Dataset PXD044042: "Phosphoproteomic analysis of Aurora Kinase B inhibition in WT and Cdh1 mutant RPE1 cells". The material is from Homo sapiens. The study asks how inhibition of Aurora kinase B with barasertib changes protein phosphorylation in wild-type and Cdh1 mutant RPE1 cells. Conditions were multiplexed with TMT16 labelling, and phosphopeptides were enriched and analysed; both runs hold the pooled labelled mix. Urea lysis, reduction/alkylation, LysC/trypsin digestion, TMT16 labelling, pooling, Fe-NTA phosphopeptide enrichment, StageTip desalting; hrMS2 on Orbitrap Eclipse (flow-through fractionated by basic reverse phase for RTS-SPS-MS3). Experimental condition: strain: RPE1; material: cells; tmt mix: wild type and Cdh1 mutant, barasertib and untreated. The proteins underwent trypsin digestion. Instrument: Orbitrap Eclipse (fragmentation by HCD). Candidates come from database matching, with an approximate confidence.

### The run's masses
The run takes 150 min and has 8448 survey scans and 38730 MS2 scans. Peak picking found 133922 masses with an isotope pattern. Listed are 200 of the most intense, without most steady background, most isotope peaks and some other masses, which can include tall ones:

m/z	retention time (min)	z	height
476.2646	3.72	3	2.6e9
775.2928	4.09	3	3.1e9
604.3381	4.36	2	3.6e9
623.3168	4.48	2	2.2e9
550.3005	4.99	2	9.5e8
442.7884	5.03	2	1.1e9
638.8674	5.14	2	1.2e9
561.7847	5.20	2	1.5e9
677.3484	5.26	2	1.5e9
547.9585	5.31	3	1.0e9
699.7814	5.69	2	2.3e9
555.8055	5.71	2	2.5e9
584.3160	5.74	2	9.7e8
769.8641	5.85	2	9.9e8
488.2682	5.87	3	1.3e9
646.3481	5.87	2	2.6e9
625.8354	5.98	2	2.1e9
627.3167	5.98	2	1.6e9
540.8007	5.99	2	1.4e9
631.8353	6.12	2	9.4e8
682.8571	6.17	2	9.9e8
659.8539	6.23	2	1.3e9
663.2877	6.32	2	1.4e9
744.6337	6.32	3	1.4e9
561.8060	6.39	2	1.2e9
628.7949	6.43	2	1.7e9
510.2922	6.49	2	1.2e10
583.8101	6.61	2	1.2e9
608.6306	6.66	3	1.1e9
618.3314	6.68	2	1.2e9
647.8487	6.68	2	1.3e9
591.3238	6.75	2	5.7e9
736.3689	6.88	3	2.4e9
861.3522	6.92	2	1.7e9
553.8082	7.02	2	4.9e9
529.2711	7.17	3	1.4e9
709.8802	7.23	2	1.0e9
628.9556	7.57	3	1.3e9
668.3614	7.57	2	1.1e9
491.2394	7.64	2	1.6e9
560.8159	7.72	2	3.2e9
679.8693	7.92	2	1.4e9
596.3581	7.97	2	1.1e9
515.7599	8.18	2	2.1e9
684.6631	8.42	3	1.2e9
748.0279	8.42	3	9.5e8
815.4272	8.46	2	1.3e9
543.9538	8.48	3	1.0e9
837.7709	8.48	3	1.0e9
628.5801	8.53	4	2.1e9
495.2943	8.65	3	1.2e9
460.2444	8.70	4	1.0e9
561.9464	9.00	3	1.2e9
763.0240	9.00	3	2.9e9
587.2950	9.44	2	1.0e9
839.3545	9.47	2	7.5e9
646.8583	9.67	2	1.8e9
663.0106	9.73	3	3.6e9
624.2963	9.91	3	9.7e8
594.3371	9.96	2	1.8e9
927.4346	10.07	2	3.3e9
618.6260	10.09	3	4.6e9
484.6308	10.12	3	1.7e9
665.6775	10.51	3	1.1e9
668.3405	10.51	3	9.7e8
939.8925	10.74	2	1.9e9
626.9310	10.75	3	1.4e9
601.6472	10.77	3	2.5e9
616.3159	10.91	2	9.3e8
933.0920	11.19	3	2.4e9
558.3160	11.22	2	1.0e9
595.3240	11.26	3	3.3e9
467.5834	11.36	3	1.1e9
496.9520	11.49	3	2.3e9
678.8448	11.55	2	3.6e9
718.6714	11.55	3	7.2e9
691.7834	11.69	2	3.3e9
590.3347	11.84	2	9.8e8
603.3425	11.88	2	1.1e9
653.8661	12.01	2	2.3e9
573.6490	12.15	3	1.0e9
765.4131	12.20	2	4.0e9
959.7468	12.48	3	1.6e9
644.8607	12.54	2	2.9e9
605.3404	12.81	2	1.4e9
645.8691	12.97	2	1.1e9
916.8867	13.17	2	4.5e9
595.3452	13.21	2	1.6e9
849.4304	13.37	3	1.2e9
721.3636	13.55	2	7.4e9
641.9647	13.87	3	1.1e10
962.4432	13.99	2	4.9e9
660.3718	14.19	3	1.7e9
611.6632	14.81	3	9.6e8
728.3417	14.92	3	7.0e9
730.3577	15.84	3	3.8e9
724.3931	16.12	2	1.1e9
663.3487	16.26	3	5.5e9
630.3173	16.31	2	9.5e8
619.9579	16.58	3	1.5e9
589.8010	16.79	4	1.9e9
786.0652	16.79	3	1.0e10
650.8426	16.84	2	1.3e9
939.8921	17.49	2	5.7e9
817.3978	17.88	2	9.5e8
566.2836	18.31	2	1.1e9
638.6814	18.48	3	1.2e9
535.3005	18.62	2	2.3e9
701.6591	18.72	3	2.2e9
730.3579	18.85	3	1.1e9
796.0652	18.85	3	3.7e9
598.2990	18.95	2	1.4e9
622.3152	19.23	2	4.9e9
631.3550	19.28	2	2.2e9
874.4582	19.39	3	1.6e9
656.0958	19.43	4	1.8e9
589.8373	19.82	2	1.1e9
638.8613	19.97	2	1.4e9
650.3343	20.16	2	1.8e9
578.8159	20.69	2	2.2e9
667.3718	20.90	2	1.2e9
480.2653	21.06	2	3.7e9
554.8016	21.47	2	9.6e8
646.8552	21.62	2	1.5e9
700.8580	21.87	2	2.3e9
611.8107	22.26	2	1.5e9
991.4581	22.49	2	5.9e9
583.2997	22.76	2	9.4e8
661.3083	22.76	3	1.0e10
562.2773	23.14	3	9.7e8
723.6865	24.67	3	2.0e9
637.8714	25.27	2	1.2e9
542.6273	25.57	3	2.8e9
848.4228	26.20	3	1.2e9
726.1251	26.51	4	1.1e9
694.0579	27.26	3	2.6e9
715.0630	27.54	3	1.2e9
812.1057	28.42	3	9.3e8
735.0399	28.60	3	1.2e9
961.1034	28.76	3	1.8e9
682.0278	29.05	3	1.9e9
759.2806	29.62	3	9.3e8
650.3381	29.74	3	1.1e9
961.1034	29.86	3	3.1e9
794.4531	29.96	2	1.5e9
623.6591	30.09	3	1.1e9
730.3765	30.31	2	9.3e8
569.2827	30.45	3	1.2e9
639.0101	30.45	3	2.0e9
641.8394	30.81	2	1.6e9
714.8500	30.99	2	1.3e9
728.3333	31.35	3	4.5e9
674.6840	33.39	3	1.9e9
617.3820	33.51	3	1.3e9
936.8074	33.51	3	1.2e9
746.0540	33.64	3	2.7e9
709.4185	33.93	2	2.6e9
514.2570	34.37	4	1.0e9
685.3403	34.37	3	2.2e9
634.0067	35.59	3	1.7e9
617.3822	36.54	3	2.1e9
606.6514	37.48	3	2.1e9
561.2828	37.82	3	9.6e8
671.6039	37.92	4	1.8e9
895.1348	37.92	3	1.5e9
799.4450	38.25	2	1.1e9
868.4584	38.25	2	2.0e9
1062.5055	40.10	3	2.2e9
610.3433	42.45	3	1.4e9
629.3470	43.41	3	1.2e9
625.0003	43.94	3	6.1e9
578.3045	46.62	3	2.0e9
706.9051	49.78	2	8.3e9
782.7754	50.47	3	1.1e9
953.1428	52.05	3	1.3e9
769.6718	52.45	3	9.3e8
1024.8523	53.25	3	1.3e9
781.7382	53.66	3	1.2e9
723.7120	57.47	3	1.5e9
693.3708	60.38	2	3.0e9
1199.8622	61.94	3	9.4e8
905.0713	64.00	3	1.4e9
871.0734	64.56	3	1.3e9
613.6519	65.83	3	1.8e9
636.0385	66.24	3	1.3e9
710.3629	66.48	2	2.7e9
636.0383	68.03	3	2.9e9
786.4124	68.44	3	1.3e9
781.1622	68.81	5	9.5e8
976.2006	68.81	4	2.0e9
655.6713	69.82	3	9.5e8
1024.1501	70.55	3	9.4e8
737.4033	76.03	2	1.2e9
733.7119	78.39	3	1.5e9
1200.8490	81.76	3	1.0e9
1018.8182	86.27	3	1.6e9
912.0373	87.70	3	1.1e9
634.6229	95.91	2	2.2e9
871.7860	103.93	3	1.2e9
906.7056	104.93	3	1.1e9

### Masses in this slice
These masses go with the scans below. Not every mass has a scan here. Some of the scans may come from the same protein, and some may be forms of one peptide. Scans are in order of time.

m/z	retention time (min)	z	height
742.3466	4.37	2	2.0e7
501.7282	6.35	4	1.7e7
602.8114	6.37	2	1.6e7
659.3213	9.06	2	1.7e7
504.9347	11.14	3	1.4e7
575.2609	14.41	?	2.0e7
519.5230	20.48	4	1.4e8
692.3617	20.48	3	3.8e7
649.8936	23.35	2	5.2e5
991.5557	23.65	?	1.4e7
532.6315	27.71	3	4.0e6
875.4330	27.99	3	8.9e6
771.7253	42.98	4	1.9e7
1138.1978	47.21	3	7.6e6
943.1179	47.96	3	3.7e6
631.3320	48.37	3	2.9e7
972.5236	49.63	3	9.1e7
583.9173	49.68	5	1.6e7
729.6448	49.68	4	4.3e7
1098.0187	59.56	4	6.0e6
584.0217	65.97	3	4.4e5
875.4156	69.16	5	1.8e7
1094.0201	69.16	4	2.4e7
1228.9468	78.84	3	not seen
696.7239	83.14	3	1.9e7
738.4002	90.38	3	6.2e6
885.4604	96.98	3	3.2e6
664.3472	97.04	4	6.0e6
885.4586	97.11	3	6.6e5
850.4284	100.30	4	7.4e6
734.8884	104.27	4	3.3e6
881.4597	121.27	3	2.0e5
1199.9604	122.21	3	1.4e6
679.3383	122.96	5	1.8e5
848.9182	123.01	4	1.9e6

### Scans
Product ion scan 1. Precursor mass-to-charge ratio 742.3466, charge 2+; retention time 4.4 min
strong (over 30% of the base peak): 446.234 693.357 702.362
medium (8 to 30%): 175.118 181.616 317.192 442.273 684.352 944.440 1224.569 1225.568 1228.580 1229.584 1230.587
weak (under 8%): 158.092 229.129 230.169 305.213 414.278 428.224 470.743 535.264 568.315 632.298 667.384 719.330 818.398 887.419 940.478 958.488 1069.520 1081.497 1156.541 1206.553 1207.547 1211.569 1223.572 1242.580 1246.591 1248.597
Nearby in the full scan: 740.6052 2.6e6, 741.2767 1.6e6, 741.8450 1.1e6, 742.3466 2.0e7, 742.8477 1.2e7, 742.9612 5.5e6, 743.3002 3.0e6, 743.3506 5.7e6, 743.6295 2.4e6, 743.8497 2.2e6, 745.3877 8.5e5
Peaks accounted for: y1-NH3 158.092 | y1 175.118 | y2-NH3 229.129 | intact tag 305.213 | y3 317.192 | a1 414.278 | y4-H2O 428.224 | b1 442.273 | y4 446.234 | b7-H3PO4^2 470.743 | b8-H3PO4^2 535.264 | b3-H3PO4 568.315 | y6 632.298 | b4-H3PO4 667.384 | precursor-H3PO4^2 693.357 | y7 719.330 | y8 818.398 | y9-H3PO4 887.419 | b7-H3PO4 940.478 | y10-H3PO4 944.440 | b8-H3PO4 1069.520
What it could be:
* [TMTpro]-HGS[Phospho]VSADEAAR (confidence 0.99)
Protein: Ceroid-lipofuscinosis neuronal protein 6 (CLN6, Q9NWW5)

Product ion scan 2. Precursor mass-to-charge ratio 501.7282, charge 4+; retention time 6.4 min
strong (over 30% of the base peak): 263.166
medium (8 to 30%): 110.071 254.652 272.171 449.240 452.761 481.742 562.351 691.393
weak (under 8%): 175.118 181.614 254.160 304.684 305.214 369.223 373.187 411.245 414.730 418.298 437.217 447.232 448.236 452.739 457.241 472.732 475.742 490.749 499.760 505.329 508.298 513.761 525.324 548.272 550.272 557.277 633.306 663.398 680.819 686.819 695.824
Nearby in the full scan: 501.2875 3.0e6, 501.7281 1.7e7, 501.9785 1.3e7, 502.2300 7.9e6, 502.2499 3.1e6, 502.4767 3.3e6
Peaks accounted for: imm. H 110.071 | y1 175.118 | y2-H2O 254.160 | y4-NH3^2 254.652 | y4^2 263.166 | y2 272.171 | y5-H3PO4^2 304.684 | intact tag 305.214 | y3-NH3 411.245 | b5^2 414.730 | b1 418.298 | b6-H3PO4^2 449.240 | b2 505.329 | y4-NH3 508.298 | b7-H3PO4^2 513.761 | y4 525.324 | b8-H3PO4^2 557.277 | b3 562.351 | a4 663.398 | b4 691.393
What it could be:
* [TMTpro]-LSGEHS[Phospho]ESST[Phospho]PRPR (confidence 0.90)
Protein: Pogo transposable element with ZNF domain (POGZ, Q7Z3K3)

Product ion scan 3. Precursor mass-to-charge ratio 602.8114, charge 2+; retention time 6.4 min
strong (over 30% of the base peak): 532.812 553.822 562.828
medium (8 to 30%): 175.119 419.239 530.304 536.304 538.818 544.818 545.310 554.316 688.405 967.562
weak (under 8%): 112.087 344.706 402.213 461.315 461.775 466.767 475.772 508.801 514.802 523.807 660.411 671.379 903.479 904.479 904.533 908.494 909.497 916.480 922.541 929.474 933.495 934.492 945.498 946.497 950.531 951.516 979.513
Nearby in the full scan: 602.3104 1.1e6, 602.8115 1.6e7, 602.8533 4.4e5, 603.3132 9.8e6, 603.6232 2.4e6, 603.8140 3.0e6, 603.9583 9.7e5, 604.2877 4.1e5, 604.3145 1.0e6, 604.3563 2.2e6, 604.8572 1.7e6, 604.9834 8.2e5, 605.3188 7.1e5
Peaks accounted for: imm. R-NH3 112.087 | y1 175.119 | b4-H3PO4^2 344.706 | y3-NH3 402.213 | y3 419.239 | b1 461.315 | b6-H3PO4^2 466.767 | precursor-H3PO4^2 553.822 | b4-H3PO4 688.405
What it could be:
* [TMTpro]-RASS[Phospho]PFR (confidence 0.80)
* [TMTpro]-RAS[Phospho]SPFR (confidence 0.05)
The site of the modification is ambiguous.
Protein: Nucleolar and coiled-body phosphoprotein 1 (NOLC1, Q14978)

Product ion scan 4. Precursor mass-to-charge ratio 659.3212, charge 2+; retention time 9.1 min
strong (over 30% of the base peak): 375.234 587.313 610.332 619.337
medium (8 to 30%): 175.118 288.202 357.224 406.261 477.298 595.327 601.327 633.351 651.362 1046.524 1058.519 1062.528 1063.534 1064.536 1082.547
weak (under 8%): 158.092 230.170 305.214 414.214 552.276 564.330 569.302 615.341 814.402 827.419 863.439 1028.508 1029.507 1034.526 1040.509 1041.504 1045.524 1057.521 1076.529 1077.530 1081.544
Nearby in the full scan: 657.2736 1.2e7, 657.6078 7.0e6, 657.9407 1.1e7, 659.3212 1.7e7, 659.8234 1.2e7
Peaks accounted for: y1-NH3 158.092 | y1 175.118 | y2 288.202 | intact tag 305.214 | y3-H2O 357.224 | y3 375.234 | b1 406.261 | b2 477.298 | b3 564.330 | y5-H2O 569.302 | y5 587.313 | precursor-H3PO4^2 610.332 | b4-H3PO4 633.351 | y8-H3PO4 814.402
What it could be:
* [TMTpro]-TASS[Phospho]PDSLR (confidence 0.90)
* [TMTpro]-TASSPDS[Phospho]LR (confidence 0.10)
The site of the modification is ambiguous.
Protein: Plexin-A1 (PLXNA1, Q9UIW2) (or a close relative)

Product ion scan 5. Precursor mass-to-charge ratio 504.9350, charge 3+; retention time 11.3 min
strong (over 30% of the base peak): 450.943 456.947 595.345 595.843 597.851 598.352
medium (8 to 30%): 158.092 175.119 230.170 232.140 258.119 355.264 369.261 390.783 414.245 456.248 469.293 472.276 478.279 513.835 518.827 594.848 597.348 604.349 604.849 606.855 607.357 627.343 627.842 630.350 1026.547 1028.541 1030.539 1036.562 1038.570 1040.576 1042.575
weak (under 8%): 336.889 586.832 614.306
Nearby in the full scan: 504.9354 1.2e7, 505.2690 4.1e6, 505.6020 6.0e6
Peaks accounted for: y1-NH3 158.092 | y1 175.119 | y2 232.140 | b1^2 369.261 | y4-CH4SO 414.245 | b3-H3PO4^2 469.293 | precursor-H3PO4^3 472.276 | b4-H3PO4^2 518.827
What it could be:
* [TMTpro]-K[TMTpro]MS[Phospho]VM[Oxidation]GR (confidence 0.90)
Protein: Pogo transposable element with ZNF domain (POGZ, Q7Z3K3)

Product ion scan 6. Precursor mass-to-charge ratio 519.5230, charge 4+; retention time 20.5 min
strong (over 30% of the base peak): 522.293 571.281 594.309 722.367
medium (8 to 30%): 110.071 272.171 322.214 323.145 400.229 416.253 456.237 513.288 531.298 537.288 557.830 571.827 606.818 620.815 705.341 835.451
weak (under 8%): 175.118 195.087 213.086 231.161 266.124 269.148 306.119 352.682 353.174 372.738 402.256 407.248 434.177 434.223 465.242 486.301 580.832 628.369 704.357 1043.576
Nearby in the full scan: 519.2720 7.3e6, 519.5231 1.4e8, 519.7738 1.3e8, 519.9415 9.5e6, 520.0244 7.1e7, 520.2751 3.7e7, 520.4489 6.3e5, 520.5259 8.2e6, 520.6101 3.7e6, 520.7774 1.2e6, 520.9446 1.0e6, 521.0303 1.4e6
Peaks accounted for: imm. H 110.071 | y1 175.118 | int. GH 195.087 | int. PD 213.086 | b1^2 231.161 | int. HQ 266.124 | y4^2 269.148 | y2 272.171 | b3-H3PO4^2 322.214 | int. QGH 323.145 | y6-NH3^2 353.174 | b4-H3PO4^2 372.738 | y3 400.229 | b5-H3PO4^2 416.253 | b5-H2O^2 456.237 | b5^2 465.242 | b7-H3PO4^2 522.293 | y4 537.288 | b7^2 571.281 | b8-H3PO4^2 571.827 | y5 594.309 | b8^2 620.815 | b9-H3PO4^2 628.369 | y6-NH3 705.341 | y6 722.367 | y7 835.451 | b7-H3PO4 1043.576
What it could be:
* [TMTpro]-RLS[Phospho]TSPDVIQGHQPR (confidence 0.90)
* [TMTpro]-RLST[Phospho]SPDVIQGHQPR (confidence 0.05)
The site of the modification is ambiguous.
Protein: Ubiquitin-conjugating enzyme E2 J1 (UBE2J1, Q9Y385)

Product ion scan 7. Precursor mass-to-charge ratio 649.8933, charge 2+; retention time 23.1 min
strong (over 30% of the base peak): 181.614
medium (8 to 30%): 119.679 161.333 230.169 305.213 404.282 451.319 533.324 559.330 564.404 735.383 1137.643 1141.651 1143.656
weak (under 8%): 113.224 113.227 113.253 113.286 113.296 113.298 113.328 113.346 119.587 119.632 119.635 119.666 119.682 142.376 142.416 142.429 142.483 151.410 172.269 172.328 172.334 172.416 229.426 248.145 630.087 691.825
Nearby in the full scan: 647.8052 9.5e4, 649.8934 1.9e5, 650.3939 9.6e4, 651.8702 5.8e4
Peaks accounted for: intact tag 305.213 | y1 451.319 | y2 564.404 | b5 735.383
What it could be:
* [Acetyl]-M[Oxidation]LRYLLK[TMTpro] (confidence 0.30)
Protein: Roundabout homolog 3 (ROBO3, Q96MS0), if the peptide is right

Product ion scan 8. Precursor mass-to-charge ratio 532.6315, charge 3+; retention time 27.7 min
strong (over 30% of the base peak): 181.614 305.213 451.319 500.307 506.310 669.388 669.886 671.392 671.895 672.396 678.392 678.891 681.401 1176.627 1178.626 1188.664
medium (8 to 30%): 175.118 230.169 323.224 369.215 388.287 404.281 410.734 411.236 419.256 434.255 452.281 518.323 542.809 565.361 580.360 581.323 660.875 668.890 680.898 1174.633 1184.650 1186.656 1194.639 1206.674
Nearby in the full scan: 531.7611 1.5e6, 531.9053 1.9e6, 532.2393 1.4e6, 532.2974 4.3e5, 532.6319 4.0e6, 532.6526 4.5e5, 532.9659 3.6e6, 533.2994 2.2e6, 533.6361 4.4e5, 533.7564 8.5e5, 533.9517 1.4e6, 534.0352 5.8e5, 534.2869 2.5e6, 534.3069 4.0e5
Peaks accounted for: intact tag 305.213 | b3^2 369.215 | b4-H3PO4^2 410.734 | b4-H3PO4^2 isotope 411.236 | y1 451.319 | b1 452.281 | y2 565.361 | b2 581.323
What it could be:
* [TMTpro]-FERT[Phospho]LNK[TMTpro] (confidence 0.90)
Protein: Protein eva-1 homolog A (EVA1A, Q9H8M9)

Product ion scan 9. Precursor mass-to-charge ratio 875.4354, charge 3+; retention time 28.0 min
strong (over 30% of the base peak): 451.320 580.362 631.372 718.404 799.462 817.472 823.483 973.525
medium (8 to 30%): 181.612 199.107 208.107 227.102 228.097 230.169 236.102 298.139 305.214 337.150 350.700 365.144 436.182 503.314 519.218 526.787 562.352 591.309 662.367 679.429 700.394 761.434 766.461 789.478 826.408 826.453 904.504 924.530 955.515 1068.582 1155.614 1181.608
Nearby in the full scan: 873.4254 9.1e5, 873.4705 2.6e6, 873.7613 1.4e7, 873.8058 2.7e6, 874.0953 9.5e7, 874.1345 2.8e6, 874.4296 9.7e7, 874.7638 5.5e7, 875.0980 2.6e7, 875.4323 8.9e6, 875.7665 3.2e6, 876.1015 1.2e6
Peaks accounted for: int. PE-CO 199.107 | int. PE 227.102 | int. PEA 298.139 | intact tag 305.214 | y1 451.320 | b2 503.314 | y2-H2O 562.352 | y2 580.362 | b3 631.372 | y3 679.429 | b4-H2O 700.394 | b4 718.404 | y4 766.461 | a5 789.478 | b5-H2O 799.462 | b5 817.472 | y5 823.483 | b6 904.504 | y6 924.530 | b7-H3PO4 973.525 | y8 1068.582 | y9 1155.614
What it could be:
* [TMTpro]-PTQSVSS[Phospho]PEATSGSTGSVEK[TMTpro] (confidence 0.95)
Protein: Histone-lysine N-methyltransferase NSD3 (NSD3, Q9BZ95)

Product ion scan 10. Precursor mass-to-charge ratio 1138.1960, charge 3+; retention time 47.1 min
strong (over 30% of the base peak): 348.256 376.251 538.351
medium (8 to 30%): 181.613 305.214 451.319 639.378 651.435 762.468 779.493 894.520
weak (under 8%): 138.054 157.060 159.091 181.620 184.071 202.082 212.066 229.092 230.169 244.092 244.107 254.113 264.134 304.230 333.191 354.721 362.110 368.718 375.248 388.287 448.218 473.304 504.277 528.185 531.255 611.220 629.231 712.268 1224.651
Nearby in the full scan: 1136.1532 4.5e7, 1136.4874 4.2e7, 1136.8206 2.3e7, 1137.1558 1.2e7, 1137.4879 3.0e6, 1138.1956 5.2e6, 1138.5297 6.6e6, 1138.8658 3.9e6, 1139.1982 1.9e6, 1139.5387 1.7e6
Peaks accounted for: imm. W 159.091 | int. SN-H2O 184.071 | int. SN 202.082 | int. NN 229.092 | int. DQ 244.092 | int. GW 244.107 | intact tag 305.214 | a1 348.256 | int. PPS[Phospho] 362.110 | b1 376.251 | y1 451.319 | b2 473.304 | y2 538.351 | b4-H3PO4 639.378 | y3 651.435 | y4-NH3 762.468 | y4 779.493 | y5 894.520 | y8 1224.651
What it could be:
* [TMTpro]-APPS[Phospho]PSTTSSNNNSSSSSNSGWDQLSK[TMTpro] (confidence 0.75)
Protein: RNA-binding motif, single-stranded-interacting protein 1 (RBMS1, P29558), if the peptide is right

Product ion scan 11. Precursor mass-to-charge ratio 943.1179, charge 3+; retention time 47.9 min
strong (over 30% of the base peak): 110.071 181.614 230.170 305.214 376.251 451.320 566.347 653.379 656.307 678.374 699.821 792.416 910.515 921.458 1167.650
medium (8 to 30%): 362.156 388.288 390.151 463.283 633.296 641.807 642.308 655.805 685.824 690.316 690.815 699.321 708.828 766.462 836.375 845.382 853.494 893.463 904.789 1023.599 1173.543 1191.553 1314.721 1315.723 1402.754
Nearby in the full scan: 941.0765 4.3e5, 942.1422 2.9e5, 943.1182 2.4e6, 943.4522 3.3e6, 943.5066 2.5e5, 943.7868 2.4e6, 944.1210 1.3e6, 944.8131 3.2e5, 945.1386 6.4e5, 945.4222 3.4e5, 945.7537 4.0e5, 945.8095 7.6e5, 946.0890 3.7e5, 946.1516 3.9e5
Peaks accounted for: imm. H 110.071 | intact tag 305.214 | b1 376.251 | y1 451.320 | b2 463.283 | y2 566.347 | y3 653.379 | b4 678.374 | y4 766.462 | b5 792.416 | y5 853.494 | a6 893.463 | y6 910.515 | b6 921.458 | y7 1023.599 | y9 1167.650 | b9-H3PO4 1191.553 | y10 1314.721 | y10 isotope 1315.723
What it could be:
* [TMTpro]-ASTNNESS[Phospho]NHSFGSLGSLSDK[TMTpro] (confidence 0.55)
* [TMTpro]-ASTNNES[Phospho]SNHSFGSLGSLSDK[TMTpro] (confidence 0.35)
* [TMTpro]-ASTNNESSNHS[Phospho]FGSLGSLSDK[TMTpro] (confidence 0.10)
The site of the modification is ambiguous.
Protein: Serine/threonine-protein kinase tousled-like 1 (TLK1, Q9UKI8)

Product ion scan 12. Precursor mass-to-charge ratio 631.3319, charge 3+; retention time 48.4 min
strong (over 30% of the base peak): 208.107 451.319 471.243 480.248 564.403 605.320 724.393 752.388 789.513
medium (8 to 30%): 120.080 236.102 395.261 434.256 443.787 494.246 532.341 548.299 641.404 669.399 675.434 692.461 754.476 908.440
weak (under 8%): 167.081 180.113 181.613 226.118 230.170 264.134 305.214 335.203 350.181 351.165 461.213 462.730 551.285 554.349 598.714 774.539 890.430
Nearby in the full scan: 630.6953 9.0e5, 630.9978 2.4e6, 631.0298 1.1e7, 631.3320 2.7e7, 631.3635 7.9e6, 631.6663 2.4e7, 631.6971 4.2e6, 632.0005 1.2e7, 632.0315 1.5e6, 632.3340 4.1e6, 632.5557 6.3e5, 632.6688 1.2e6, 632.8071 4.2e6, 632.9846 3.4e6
Peaks accounted for: imm. F 120.080 | int. PQ 226.118 | intact tag 305.214 | y4^2 395.261 | b1 434.256 | y5^2 443.787 | y1 451.319 | b2 548.299 | y2 564.403 | b3 605.320 | y3-NH3 675.434 | y3 692.461 | a4 724.393 | b4 752.388 | y4 789.513 | b6-H3PO4 908.440
What it could be:
* [TMTpro]-ENGFSS[Phospho]PPQIK[TMTpro] (confidence 0.85)
* [TMTpro]-ENGFS[Phospho]SPPQIK[TMTpro] (confidence 0.15)
The site of the modification is ambiguous.
Protein: DNA topoisomerase 1 (TOP1, P11387)

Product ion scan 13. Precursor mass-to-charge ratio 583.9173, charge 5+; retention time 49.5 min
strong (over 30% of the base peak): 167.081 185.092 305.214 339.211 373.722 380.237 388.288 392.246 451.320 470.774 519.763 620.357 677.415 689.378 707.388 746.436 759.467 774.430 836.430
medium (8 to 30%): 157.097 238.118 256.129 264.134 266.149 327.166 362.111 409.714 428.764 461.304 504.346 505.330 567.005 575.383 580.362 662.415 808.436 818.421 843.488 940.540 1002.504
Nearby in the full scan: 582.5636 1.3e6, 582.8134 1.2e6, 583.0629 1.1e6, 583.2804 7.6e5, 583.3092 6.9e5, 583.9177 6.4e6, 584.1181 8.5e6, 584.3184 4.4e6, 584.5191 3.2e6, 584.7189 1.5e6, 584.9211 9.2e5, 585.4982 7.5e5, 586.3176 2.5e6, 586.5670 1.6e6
Peaks accounted for: int. PS-CO 157.097 | int. PS-H2O 167.081 | int. PS 185.092 | int. PSA-H2O 238.118 | int. PSA 256.129 | intact tag 305.214 | int. PSAA 327.166 | y3^2 339.211 | int. PPS[Phospho] 362.111 | y4-H3PO4^2 373.722 | b1 392.246 | y1 451.320 | y6-H3PO4^2 470.774 | int. AK[TMTpro] 504.346 | b2 505.330 | y6^2 519.763 | int. AAK[TMTpro] 575.383 | y2 580.362 | b3 620.357 | int. SAAK[TMTpro] 662.415 | y3 677.415 | b4-H2O 689.378 | b4 707.388 | y4-H3PO4 746.436 | int. PSAAK[TMTpro] 759.467 | a5 808.436 | b5-H2O 818.421 | b5 836.430 | y5-H3PO4 843.488 | y6-H3PO4 940.540 | b7-H2O 1002.504
What it could be:
* [TMTpro]-SLDSEPSVPSAAK[TMTpro]PPS[Phospho]PEK[TMTpro] (confidence 0.99)
Protein: Pogo transposable element with ZNF domain (POGZ, Q7Z3K3)

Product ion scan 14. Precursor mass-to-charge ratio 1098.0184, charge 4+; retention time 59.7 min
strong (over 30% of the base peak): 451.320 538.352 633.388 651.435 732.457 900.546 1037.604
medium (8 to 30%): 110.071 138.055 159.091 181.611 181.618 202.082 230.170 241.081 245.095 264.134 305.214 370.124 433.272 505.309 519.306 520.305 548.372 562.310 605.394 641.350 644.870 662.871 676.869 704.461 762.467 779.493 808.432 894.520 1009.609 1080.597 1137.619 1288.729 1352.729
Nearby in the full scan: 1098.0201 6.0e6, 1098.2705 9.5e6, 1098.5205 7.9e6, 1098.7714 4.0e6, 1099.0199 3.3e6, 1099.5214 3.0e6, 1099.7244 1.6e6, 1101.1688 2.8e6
Peaks accounted for: imm. H 110.071 | imm. W 159.091 | int. SN 202.082 | int. PM[Oxidation] 245.095 | intact tag 305.214 | b1 433.272 | y1 451.320 | b7^2 519.306 | b2 520.305 | y2 538.352 | a3 605.394 | b3 633.388 | b9^2 641.350 | y3 651.435 | b10^2 676.869 | a4 704.461 | b4 732.457 | y4-NH3 762.467 | y4 779.493 | b13-H3PO4^2 808.432 | y5 894.520 | b6 900.546 | a7 1009.609 | b7 1037.604 | y6 1080.597 | y7 1137.619 | b10-CH4SO 1288.729 | b10 1352.729
What it could be:
* [TMTpro]-QSLVPAHPM[Oxidation]APPS[Phospho]PSTTSSNNNSSSSSNSGWDQLSK[TMTpro] (confidence 0.65)
Protein: RNA-binding motif, single-stranded-interacting protein 1 (RBMS1, P29558), if the peptide is right

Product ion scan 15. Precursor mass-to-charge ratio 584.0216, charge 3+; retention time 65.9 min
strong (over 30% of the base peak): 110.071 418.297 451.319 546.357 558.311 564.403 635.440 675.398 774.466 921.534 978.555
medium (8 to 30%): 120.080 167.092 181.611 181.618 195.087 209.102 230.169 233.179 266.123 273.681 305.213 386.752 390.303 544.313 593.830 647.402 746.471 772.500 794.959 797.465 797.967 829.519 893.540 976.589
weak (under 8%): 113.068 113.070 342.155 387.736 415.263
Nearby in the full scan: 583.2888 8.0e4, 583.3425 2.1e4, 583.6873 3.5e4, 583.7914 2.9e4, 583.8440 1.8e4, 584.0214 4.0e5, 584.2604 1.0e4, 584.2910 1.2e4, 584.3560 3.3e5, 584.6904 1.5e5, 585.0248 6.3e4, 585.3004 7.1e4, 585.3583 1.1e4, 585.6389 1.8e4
Peaks accounted for: imm. H 110.071 | imm. F 120.080 | int. GH-CO 167.092 | int. GH 195.087 | int. HA 209.102 | int. GHA 266.123 | intact tag 305.213 | int. FGH 342.155 | y4^2 386.752 | a1 390.303 | y5^2 415.263 | b1 418.297 | y1 451.319 | b2 546.357 | b7^2 558.311 | y2 564.403 | b8^2 593.830 | y3 635.440 | a3 647.402 | b3 675.398 | a4 746.471 | y4 772.500 | b4 774.466 | y5 829.519 | a5 893.540 | b5 921.534 | y6 976.589 | b6 978.555
What it could be:
* [TMTpro]-LQEVFGHAIK[TMTpro] (confidence 0.99)
Protein: Arginine--tRNA ligase, cytoplasmic (RARS1, P54136)

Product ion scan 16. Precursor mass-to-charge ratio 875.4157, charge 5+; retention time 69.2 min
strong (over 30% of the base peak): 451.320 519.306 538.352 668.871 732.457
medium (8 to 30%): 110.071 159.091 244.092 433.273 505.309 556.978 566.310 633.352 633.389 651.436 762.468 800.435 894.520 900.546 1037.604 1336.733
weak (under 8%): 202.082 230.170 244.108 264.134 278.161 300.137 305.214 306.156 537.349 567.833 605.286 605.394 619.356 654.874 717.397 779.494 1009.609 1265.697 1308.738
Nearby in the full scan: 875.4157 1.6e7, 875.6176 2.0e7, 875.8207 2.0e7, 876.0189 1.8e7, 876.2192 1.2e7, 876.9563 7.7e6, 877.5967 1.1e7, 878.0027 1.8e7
Peaks accounted for: imm. H 110.071 | imm. W 159.091 | int. SN 202.082 | int. DQ 244.092 | int. GW 244.108 | int. PMA 300.137 | intact tag 305.214 | int. PAH 306.156 | b1 433.273 | y1 451.320 | b7^2 519.306 | y2 538.352 | b8^2 567.833 | int. PAHPMA 605.286 | a3 605.394 | b9^2 633.352 | b3 633.389 | y3 651.436 | b10^2 668.871 | b11^2 717.397 | b4 732.457 | y4-NH3 762.468 | y4 779.494 | b13-H3PO4^2 800.435 | y5 894.520 | b6 900.546 | a7 1009.609 | b7 1037.604 | b9 1265.697 | a10 1308.738 | b10 1336.733
What it could be:
* [TMTpro]-QSLVPAHPMAPPS[Phospho]PSTTSSNNNSSSSSNSGWDQLSK[TMTpro] (confidence 0.70)
Protein: RNA-binding motif, single-stranded-interacting protein 1 (RBMS1, P29558), if the peptide is right

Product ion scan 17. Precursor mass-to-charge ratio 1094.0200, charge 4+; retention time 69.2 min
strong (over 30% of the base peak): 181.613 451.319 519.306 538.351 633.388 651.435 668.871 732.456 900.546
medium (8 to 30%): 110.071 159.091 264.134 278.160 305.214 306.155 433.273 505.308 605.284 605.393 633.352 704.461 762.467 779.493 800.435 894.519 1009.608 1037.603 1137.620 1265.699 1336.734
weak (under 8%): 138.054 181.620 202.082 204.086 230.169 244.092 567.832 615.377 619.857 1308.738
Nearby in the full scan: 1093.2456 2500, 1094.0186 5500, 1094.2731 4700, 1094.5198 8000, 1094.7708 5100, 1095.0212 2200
Peaks accounted for: imm. H 110.071 | imm. W 159.091 | int. SN 202.082 | int. DQ 244.092 | intact tag 305.214 | int. PAH 306.155 | b1 433.273 | y1 451.319 | b7^2 519.306 | y2 538.351 | b8^2 567.832 | int. PAHPMA 605.284 | a3 605.393 | b3-H2O 615.377 | b9^2 633.352 | b3 633.388 | y3 651.435 | b10^2 668.871 | a4 704.461 | b4 732.456 | y4-NH3 762.467 | y4 779.493 | b13-H3PO4^2 800.435 | y5 894.519 | b6 900.546 | a7 1009.608 | b7 1037.603 | y7 1137.620 | b9 1265.699 | a10 1308.738 | b10 1336.734
What it could be:
* [TMTpro]-QSLVPAHPMAPPS[Phospho]PSTTSSNNNSSSSSNSGWDQLSK[TMTpro] (confidence 0.60)
Protein: RNA-binding motif, single-stranded-interacting protein 1 (RBMS1, P29558), if the peptide is right

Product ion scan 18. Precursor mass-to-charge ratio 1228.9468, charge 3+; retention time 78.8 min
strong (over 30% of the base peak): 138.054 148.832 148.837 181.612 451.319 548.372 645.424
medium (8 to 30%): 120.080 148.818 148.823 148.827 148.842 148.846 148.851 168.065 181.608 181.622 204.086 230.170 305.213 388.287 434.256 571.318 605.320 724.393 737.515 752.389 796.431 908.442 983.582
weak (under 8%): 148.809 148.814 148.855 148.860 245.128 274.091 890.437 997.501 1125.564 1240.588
Compared with scan 12, the neutral mass is about 1792.84 Da heavier. Shared peaks include scan 12's b1, b3, b4 and y1.
Peaks accounted for: imm. F 120.080 | intact tag 305.213 | b1 434.256 | y1 451.319 | y2 548.372 | b3 605.320 | y3 645.424 | a4 724.393 | b4 752.389 | b6-H3PO4 908.442 | int. PPQIK[TMTpro]D 983.582
What it could be:
* [TMTpro]-ENGFSS[Phospho]PPQIK[TMTpro]DEPEDDGYFVPPK[TMTpro] (confidence 0.65)
* [TMTpro]-ENGFS[Phospho]SPPQIK[TMTpro]DEPEDDGYFVPPK[TMTpro] (confidence 0.20)
The site of the modification is ambiguous.
Protein: DNA topoisomerase 1 (TOP1, P11387)

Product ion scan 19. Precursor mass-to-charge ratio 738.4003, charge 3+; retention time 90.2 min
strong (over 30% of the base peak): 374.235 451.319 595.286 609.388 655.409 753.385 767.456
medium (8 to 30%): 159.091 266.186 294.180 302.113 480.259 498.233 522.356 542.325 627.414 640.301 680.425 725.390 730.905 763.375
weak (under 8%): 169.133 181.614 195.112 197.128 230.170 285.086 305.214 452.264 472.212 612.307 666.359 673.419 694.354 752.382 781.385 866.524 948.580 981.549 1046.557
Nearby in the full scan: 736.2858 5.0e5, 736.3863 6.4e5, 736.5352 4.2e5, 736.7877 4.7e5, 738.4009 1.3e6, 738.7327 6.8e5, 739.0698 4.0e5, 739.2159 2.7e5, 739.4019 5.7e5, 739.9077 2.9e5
Peaks accounted for: imm. W 159.091 | int. PV-CO 169.133 | int. PP 195.112 | int. PV 197.128 | int. PPV 294.180 | int. WD 302.113 | intact tag 305.214 | y1 451.319 | b1 472.212 | int. PPVW 480.259 | int. PVWD 498.233 | y2 522.356 | b3-H3PO4 542.325 | int. PPVWD 595.286 | y3 609.388 | a3 612.307 | b3 640.301 | b4-H3PO4 655.409 | y4 680.425 | int. PPVWDV 694.354 | a4 725.390 | y11^2 730.905 | b4 753.385 | y5 767.456 | y6 866.524 | b7-H3PO4 948.580 | y7 981.549 | b7 1046.557
What it could be:
* [TMTpro]-S[Phospho]PALPPVWDVSASAK[TMTpro] (confidence 0.99)
Protein: Homeobox protein DLX-6 (DLX6, P56179)

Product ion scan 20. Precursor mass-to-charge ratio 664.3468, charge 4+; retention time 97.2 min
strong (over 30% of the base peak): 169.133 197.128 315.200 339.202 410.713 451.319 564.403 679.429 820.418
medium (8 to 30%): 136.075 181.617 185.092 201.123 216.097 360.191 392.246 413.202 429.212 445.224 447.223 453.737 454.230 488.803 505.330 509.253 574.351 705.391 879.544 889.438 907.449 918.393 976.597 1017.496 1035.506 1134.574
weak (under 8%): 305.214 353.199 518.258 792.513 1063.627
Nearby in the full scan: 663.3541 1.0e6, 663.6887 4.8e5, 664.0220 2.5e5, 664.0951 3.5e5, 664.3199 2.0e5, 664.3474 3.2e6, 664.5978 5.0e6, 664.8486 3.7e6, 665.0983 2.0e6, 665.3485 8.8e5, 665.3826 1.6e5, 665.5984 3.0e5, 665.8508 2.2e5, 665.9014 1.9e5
Peaks accounted for: imm. Y 136.075 | int. VP-CO 169.133 | int. SP 185.092 | int. VP 197.128 | int. SI 201.123 | int. SQ 216.097 | intact tag 305.214 | int. PVY 360.191 | b1 392.246 | int. PSID 413.202 | int. PVYS 447.223 | y1 451.319 | y6^2 488.803 | b2 505.330 | y2 564.403 | b3-H3PO4 574.351 | y3 679.429 | b4-H3PO4 705.391 | y4 792.513 | b5-H3PO4 820.418 | y5 879.544 | b6-H3PO4 907.449 | b5 918.393 | y6 976.597 | b7-H3PO4 1035.506 | y7 1063.627 | b8-H3PO4 1134.574
What it could be:
* [TMTpro]-SLS[Phospho]MDSQVPVYSPSIDLK[TMTpro] (confidence 0.99)
Protein: Zinc finger and BTB domain-containing protein 21 (ZBTB21, Q9ULJ3)

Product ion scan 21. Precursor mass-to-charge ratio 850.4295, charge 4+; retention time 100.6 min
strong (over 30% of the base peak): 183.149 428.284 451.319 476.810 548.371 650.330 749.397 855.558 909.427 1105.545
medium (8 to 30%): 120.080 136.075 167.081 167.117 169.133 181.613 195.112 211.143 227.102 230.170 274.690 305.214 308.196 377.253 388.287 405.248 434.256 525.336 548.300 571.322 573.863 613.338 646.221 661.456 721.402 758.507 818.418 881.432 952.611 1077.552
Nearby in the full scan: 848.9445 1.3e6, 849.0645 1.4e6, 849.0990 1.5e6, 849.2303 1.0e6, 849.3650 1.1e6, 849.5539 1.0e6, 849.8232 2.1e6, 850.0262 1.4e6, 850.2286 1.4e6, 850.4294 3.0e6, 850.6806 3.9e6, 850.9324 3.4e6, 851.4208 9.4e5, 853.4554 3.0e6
Peaks accounted for: int. PP-CO 167.117 | int. PL-CO 183.149 | int. PP 195.112 | int. PL 211.143 | y2^2 274.690 | intact tag 305.214 | int. PPL 308.196 | int. PPPL 405.248 | y5^2 428.284 | b1 434.256 | y1 451.319 | y6^2 476.810 | y7^2 525.336 | y2 548.371 | y8^2 573.863 | b3 650.330 | y3 661.456 | a4 721.402 | b4 749.397 | y4 758.507 | y5 855.558 | a5 881.432 | b5 909.427 | y6 952.611 | a7 1077.552 | b7 1105.545
What it could be:
* [TMTpro]-ESEVC[Carbamidomethyl]PVPTNS[Phospho]PS[Phospho]PPPLPPPPPLPK[TMTpro] (confidence 0.80)
* [TMTpro]-ESEVC[Carbamidomethyl]PVPT[Phospho]NS[Phospho]PSPPPLPPPPPLPK[TMTpro] (confidence 0.10)
* [TMTpro]-ESEVC[Carbamidomethyl]PVPT[Phospho]NSPS[Phospho]PPPLPPPPPLPK[TMTpro] (confidence 0.05)
The site of the modification is ambiguous.
Protein: Zinc finger and BTB domain-containing protein 21 (ZBTB21, Q9ULJ3)

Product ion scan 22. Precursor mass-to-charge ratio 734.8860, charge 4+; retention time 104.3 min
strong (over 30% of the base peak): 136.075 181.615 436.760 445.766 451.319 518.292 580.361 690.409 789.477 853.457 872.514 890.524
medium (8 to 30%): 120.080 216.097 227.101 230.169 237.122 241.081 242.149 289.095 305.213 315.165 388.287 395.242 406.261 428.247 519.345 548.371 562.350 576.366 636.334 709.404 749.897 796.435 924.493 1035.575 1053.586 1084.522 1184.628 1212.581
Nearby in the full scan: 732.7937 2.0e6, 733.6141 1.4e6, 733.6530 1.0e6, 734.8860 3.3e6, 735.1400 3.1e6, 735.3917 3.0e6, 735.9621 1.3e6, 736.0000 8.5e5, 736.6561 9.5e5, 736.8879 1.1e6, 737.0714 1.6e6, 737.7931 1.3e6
Peaks accounted for: imm. Y 136.075 | int. SQ 216.097 | int. IQ 242.149 | int. QC[Carbamidomethyl] 289.095 | intact tag 305.213 | int. NVT 315.165 | b1 406.261 | int. SQVL 428.247 | y1 451.319 | b2 519.345 | a3 548.371 | y2-H2O 562.350 | b3 576.366 | y2 580.361 | b4 690.409 | y3 709.404 | b5 789.477 | y4 796.435 | y5 853.457 | b6-H2O 872.514 | b6 890.524 | y6 924.493 | b7-H2O 1035.575 | b7 1053.586 | y7 1084.522 | b8 1184.628 | y8 1212.581
What it could be:
* [TMTpro]-TLGNVTYMSQVLIQC[Carbamidomethyl]AGSEEK[TMTpro] (confidence 0.99)
Protein: Isoform 1 of Rho guanine nucleotide exchange factor 7 (ARHGEF7, Q14155-1) (or a close relative)

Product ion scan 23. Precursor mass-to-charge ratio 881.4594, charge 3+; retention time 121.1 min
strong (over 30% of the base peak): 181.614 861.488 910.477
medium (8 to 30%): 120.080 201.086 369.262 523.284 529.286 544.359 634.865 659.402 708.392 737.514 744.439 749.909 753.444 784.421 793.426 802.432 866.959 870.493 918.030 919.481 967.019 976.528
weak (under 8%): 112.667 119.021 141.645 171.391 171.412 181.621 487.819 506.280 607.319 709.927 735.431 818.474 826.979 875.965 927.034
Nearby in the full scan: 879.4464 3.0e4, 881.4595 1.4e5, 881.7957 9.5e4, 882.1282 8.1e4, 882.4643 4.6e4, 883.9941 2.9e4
Peaks accounted for: imm. F 120.080 | int. AE 201.086 | b1^2 369.262 | b4-H3PO4^2 487.819 | b5-H3PO4^2 544.359 | b6-H2O^2 634.865 | b7-H3PO4^2 659.402 | b7^2 708.392 | b8-H3PO4^2 709.927 | b1 737.514 | b8-H2O^2 749.909 | b9-H3PO4^2 753.444 | b9-H2O^2 793.426 | b9^2 802.432 | b10-H3PO4^2 826.979 | b10-H2O^2 866.959 | b11-H3PO4^2 870.493 | b10^2 875.965 | b11-H2O^2 910.477 | b11^2 919.481 | b12-H3PO4^2 927.034 | b12-H2O^2 967.019
What it could be:
* [TMTpro]-K[TMTpro]PAS[Phospho]ITETSFSLLMAEAAS (confidence 0.98)
Protein: Zinc finger protein 644 (ZNF644, Q9H582)

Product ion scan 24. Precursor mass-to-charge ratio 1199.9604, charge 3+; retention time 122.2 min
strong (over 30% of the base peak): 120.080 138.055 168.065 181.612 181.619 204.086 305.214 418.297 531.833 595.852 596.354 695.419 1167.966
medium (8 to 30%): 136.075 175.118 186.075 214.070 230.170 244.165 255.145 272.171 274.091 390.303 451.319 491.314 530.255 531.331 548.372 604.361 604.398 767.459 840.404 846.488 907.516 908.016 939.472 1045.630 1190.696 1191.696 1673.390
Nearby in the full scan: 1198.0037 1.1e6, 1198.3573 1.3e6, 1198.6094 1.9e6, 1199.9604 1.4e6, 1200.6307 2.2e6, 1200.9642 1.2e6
Peaks accounted for: y1 175.118 | y2-NH3 255.145 | y2 272.171 | intact tag 305.214 | a1 390.303 | b1 418.297 | y9^2 531.331 | y9^2 isotope 531.833 | y10^2 595.852 | y10^2 isotope 596.354 | b3 604.361 | y6 695.419 | b5 846.488 | y16^2 907.516 | y16^2 isotope 908.016 | y10 1190.696 | y10 isotope 1191.696
What it could be:
* [TMTpro]-IGELEVGQMENIS[Phospho]PGQIIDEPIRPVNIPR (confidence 0.90)
Protein: Unconventional myosin-Va (MYO5A, Q9Y4I1)

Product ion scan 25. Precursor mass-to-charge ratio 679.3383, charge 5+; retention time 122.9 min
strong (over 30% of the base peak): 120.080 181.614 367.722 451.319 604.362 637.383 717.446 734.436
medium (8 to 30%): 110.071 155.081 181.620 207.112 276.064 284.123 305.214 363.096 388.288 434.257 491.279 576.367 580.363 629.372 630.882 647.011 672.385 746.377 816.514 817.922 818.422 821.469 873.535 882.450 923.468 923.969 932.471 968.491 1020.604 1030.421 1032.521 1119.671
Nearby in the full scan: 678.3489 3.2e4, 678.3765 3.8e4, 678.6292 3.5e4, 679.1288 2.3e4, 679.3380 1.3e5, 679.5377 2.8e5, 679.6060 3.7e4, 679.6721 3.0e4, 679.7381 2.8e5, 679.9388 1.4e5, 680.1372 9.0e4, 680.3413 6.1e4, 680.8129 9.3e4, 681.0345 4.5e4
Peaks accounted for: imm. H 110.071 | imm. F 120.080 | int. PG 155.081 | int. C[Carbamidomethyl]D 276.064 | int. PGE 284.123 | intact tag 305.214 | int. C[Carbamidomethyl]DS 363.096 | y4^2 367.722 | b1 434.257 | y1 451.319 | b2 491.279 | a3 576.367 | y2 580.363 | b3 604.362 | y3 637.383 | b10^2 672.385 | b4 717.446 | y4 734.436 | b5 816.514 | b12^2 817.922 | b12^2 isotope 818.422 | y5 821.469 | b6 873.535 | b14-H2O^2 923.468 | b14-H2O^2 isotope 923.969 | b14^2 932.471 | b7 1020.604 | b8 1119.671
What it could be:
* [TMTpro]-EGLIVGFVHSMC[Carbamidomethyl]QTAQSFC[Carbamidomethyl]DSPGEK[TMTpro] (confidence 0.99)
Protein: Vacuolar protein sorting-associated protein 51 homolog (VPS51, Q9UID3)

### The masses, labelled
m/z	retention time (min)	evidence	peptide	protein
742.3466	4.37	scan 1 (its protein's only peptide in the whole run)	[TMTpro]-HGS[Phospho]VSADEAAR	CLN6 (rests on one peptide)
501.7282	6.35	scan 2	[TMTpro]-LSGEHS[Phospho]ESST[Phospho]PRPR	POGZ
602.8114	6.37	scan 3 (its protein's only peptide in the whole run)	[TMTpro]-RASS[Phospho]PFR (site uncertain)	NOLC1 (rests on one peptide)
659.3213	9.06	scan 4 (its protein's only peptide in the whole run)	[TMTpro]-TASS[Phospho]PDSLR (site uncertain)	PLXNA1 (or a close relative) (rests on one peptide)
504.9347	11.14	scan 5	[TMTpro]-K[TMTpro]MS[Phospho]VM[Oxidation]GR	POGZ
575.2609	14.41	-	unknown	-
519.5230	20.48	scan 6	[TMTpro]-RLS[Phospho]TSPDVIQGHQPR (site uncertain)	UBE2J1
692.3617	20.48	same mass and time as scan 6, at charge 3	[TMTpro]-RLS[Phospho]TSPDVIQGHQPR (site uncertain)	UBE2J1
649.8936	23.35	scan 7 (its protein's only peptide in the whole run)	[Acetyl]-M[Oxidation]LRYLLK[TMTpro] (only a guess)	ROBO3, if the peptide is right (rests on one peptide)
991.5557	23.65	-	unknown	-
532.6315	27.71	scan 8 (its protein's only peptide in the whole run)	[TMTpro]-FERT[Phospho]LNK[TMTpro]	EVA1A (rests on one peptide)
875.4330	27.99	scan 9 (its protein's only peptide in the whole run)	[TMTpro]-PTQSVSS[Phospho]PEATSGSTGSVEK[TMTpro]	NSD3 (rests on one peptide)
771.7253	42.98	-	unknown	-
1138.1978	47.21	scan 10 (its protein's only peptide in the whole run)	[TMTpro]-APPS[Phospho]PSTTSSNNNSSSSSNSGWDQLSK[TMTpro] (uncertain)	RBMS1, if the peptide is right (rests on one peptide)
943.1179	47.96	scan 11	[TMTpro]-ASTNNESS[Phospho]NHSFGSLGSLSDK[TMTpro] (site uncertain)	TLK1
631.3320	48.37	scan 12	[TMTpro]-ENGFSS[Phospho]PPQIK[TMTpro] (site uncertain)	TOP1
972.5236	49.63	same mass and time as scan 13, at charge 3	[TMTpro]-SLDSEPSVPSAAK[TMTpro]PPS[Phospho]PEK[TMTpro]	POGZ
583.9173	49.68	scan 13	[TMTpro]-SLDSEPSVPSAAK[TMTpro]PPS[Phospho]PEK[TMTpro]	POGZ
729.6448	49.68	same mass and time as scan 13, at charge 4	[TMTpro]-SLDSEPSVPSAAK[TMTpro]PPS[Phospho]PEK[TMTpro]	POGZ
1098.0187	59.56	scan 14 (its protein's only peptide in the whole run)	[TMTpro]-QSLVPAHPM[Oxidation]APPS[Phospho]PSTTSSNNNSSSSSNSGWDQLSK[TMTpro] (uncertain)	RBMS1, if the peptide is right (rests on one peptide)
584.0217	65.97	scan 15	[TMTpro]-LQEVFGHAIK[TMTpro]	RARS1
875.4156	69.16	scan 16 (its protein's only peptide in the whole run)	[TMTpro]-QSLVPAHPMAPPS[Phospho]PSTTSSNNNSSSSSNSGWDQLSK[TMTpro] (uncertain)	RBMS1, if the peptide is right (rests on one peptide)
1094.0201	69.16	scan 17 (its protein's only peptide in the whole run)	[TMTpro]-QSLVPAHPMAPPS[Phospho]PSTTSSNNNSSSSSNSGWDQLSK[TMTpro] (uncertain)	RBMS1, if the peptide is right (rests on one peptide)
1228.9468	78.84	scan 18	[TMTpro]-ENGFSS[Phospho]PPQIK[TMTpro]DEPEDDGYFVPPK[TMTpro] (site uncertain)	TOP1
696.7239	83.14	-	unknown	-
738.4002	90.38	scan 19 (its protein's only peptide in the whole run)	[TMTpro]-S[Phospho]PALPPVWDVSASAK[TMTpro]	DLX6 (rests on one peptide)
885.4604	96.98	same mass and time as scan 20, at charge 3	[TMTpro]-SLS[Phospho]MDSQVPVYSPSIDLK[TMTpro]	ZBTB21
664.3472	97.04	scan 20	[TMTpro]-SLS[Phospho]MDSQVPVYSPSIDLK[TMTpro]	ZBTB21
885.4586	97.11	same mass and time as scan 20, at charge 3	[TMTpro]-SLS[Phospho]MDSQVPVYSPSIDLK[TMTpro]	ZBTB21
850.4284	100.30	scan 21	[TMTpro]-ESEVC[Carbamidomethyl]PVPTNS[Phospho]PS[Phospho]PPPLPPPPPLPK[TMTpro] (site uncertain)	ZBTB21
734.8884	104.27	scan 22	[TMTpro]-TLGNVTYMSQVLIQC[Carbamidomethyl]AGSEEK[TMTpro]	ARHGEF7 (or a close relative)
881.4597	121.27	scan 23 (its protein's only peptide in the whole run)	[TMTpro]-K[TMTpro]PAS[Phospho]ITETSFSLLMAEAAS	ZNF644 (rests on one peptide)
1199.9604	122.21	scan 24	[TMTpro]-IGELEVGQMENIS[Phospho]PGQIIDEPIRPVNIPR	MYO5A
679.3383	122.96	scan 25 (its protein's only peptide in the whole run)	[TMTpro]-EGLIVGFVHSMC[Carbamidomethyl]QTAQSFC[Carbamidomethyl]DSPGEK[TMTpro]	VPS51 (rests on one peptide)
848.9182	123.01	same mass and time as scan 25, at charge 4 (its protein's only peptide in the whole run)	[TMTpro]-EGLIVGFVHSMC[Carbamidomethyl]QTAQSFC[Carbamidomethyl]DSPGEK[TMTpro]	VPS51 (rests on one peptide)

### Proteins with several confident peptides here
- Scans 2, 5 and 13: 3 peptides of Pogo transposable element with ZNF domain (POGZ, Q7Z3K3). These scans cover residues 410-428, 744-750 and 1359-1372 of its 1410 residues.
- Scans 12 and 18: 2 peptides of DNA topoisomerase 1 (TOP1, P11387). These scans cover residues 107-130 of its 765 residues.
- Scans 20 and 21: 2 peptides of Zinc finger and BTB domain-containing protein 21 (ZBTB21, Q9ULJ3). These scans cover residues 343-360 and 971-995 of its 1066 residues.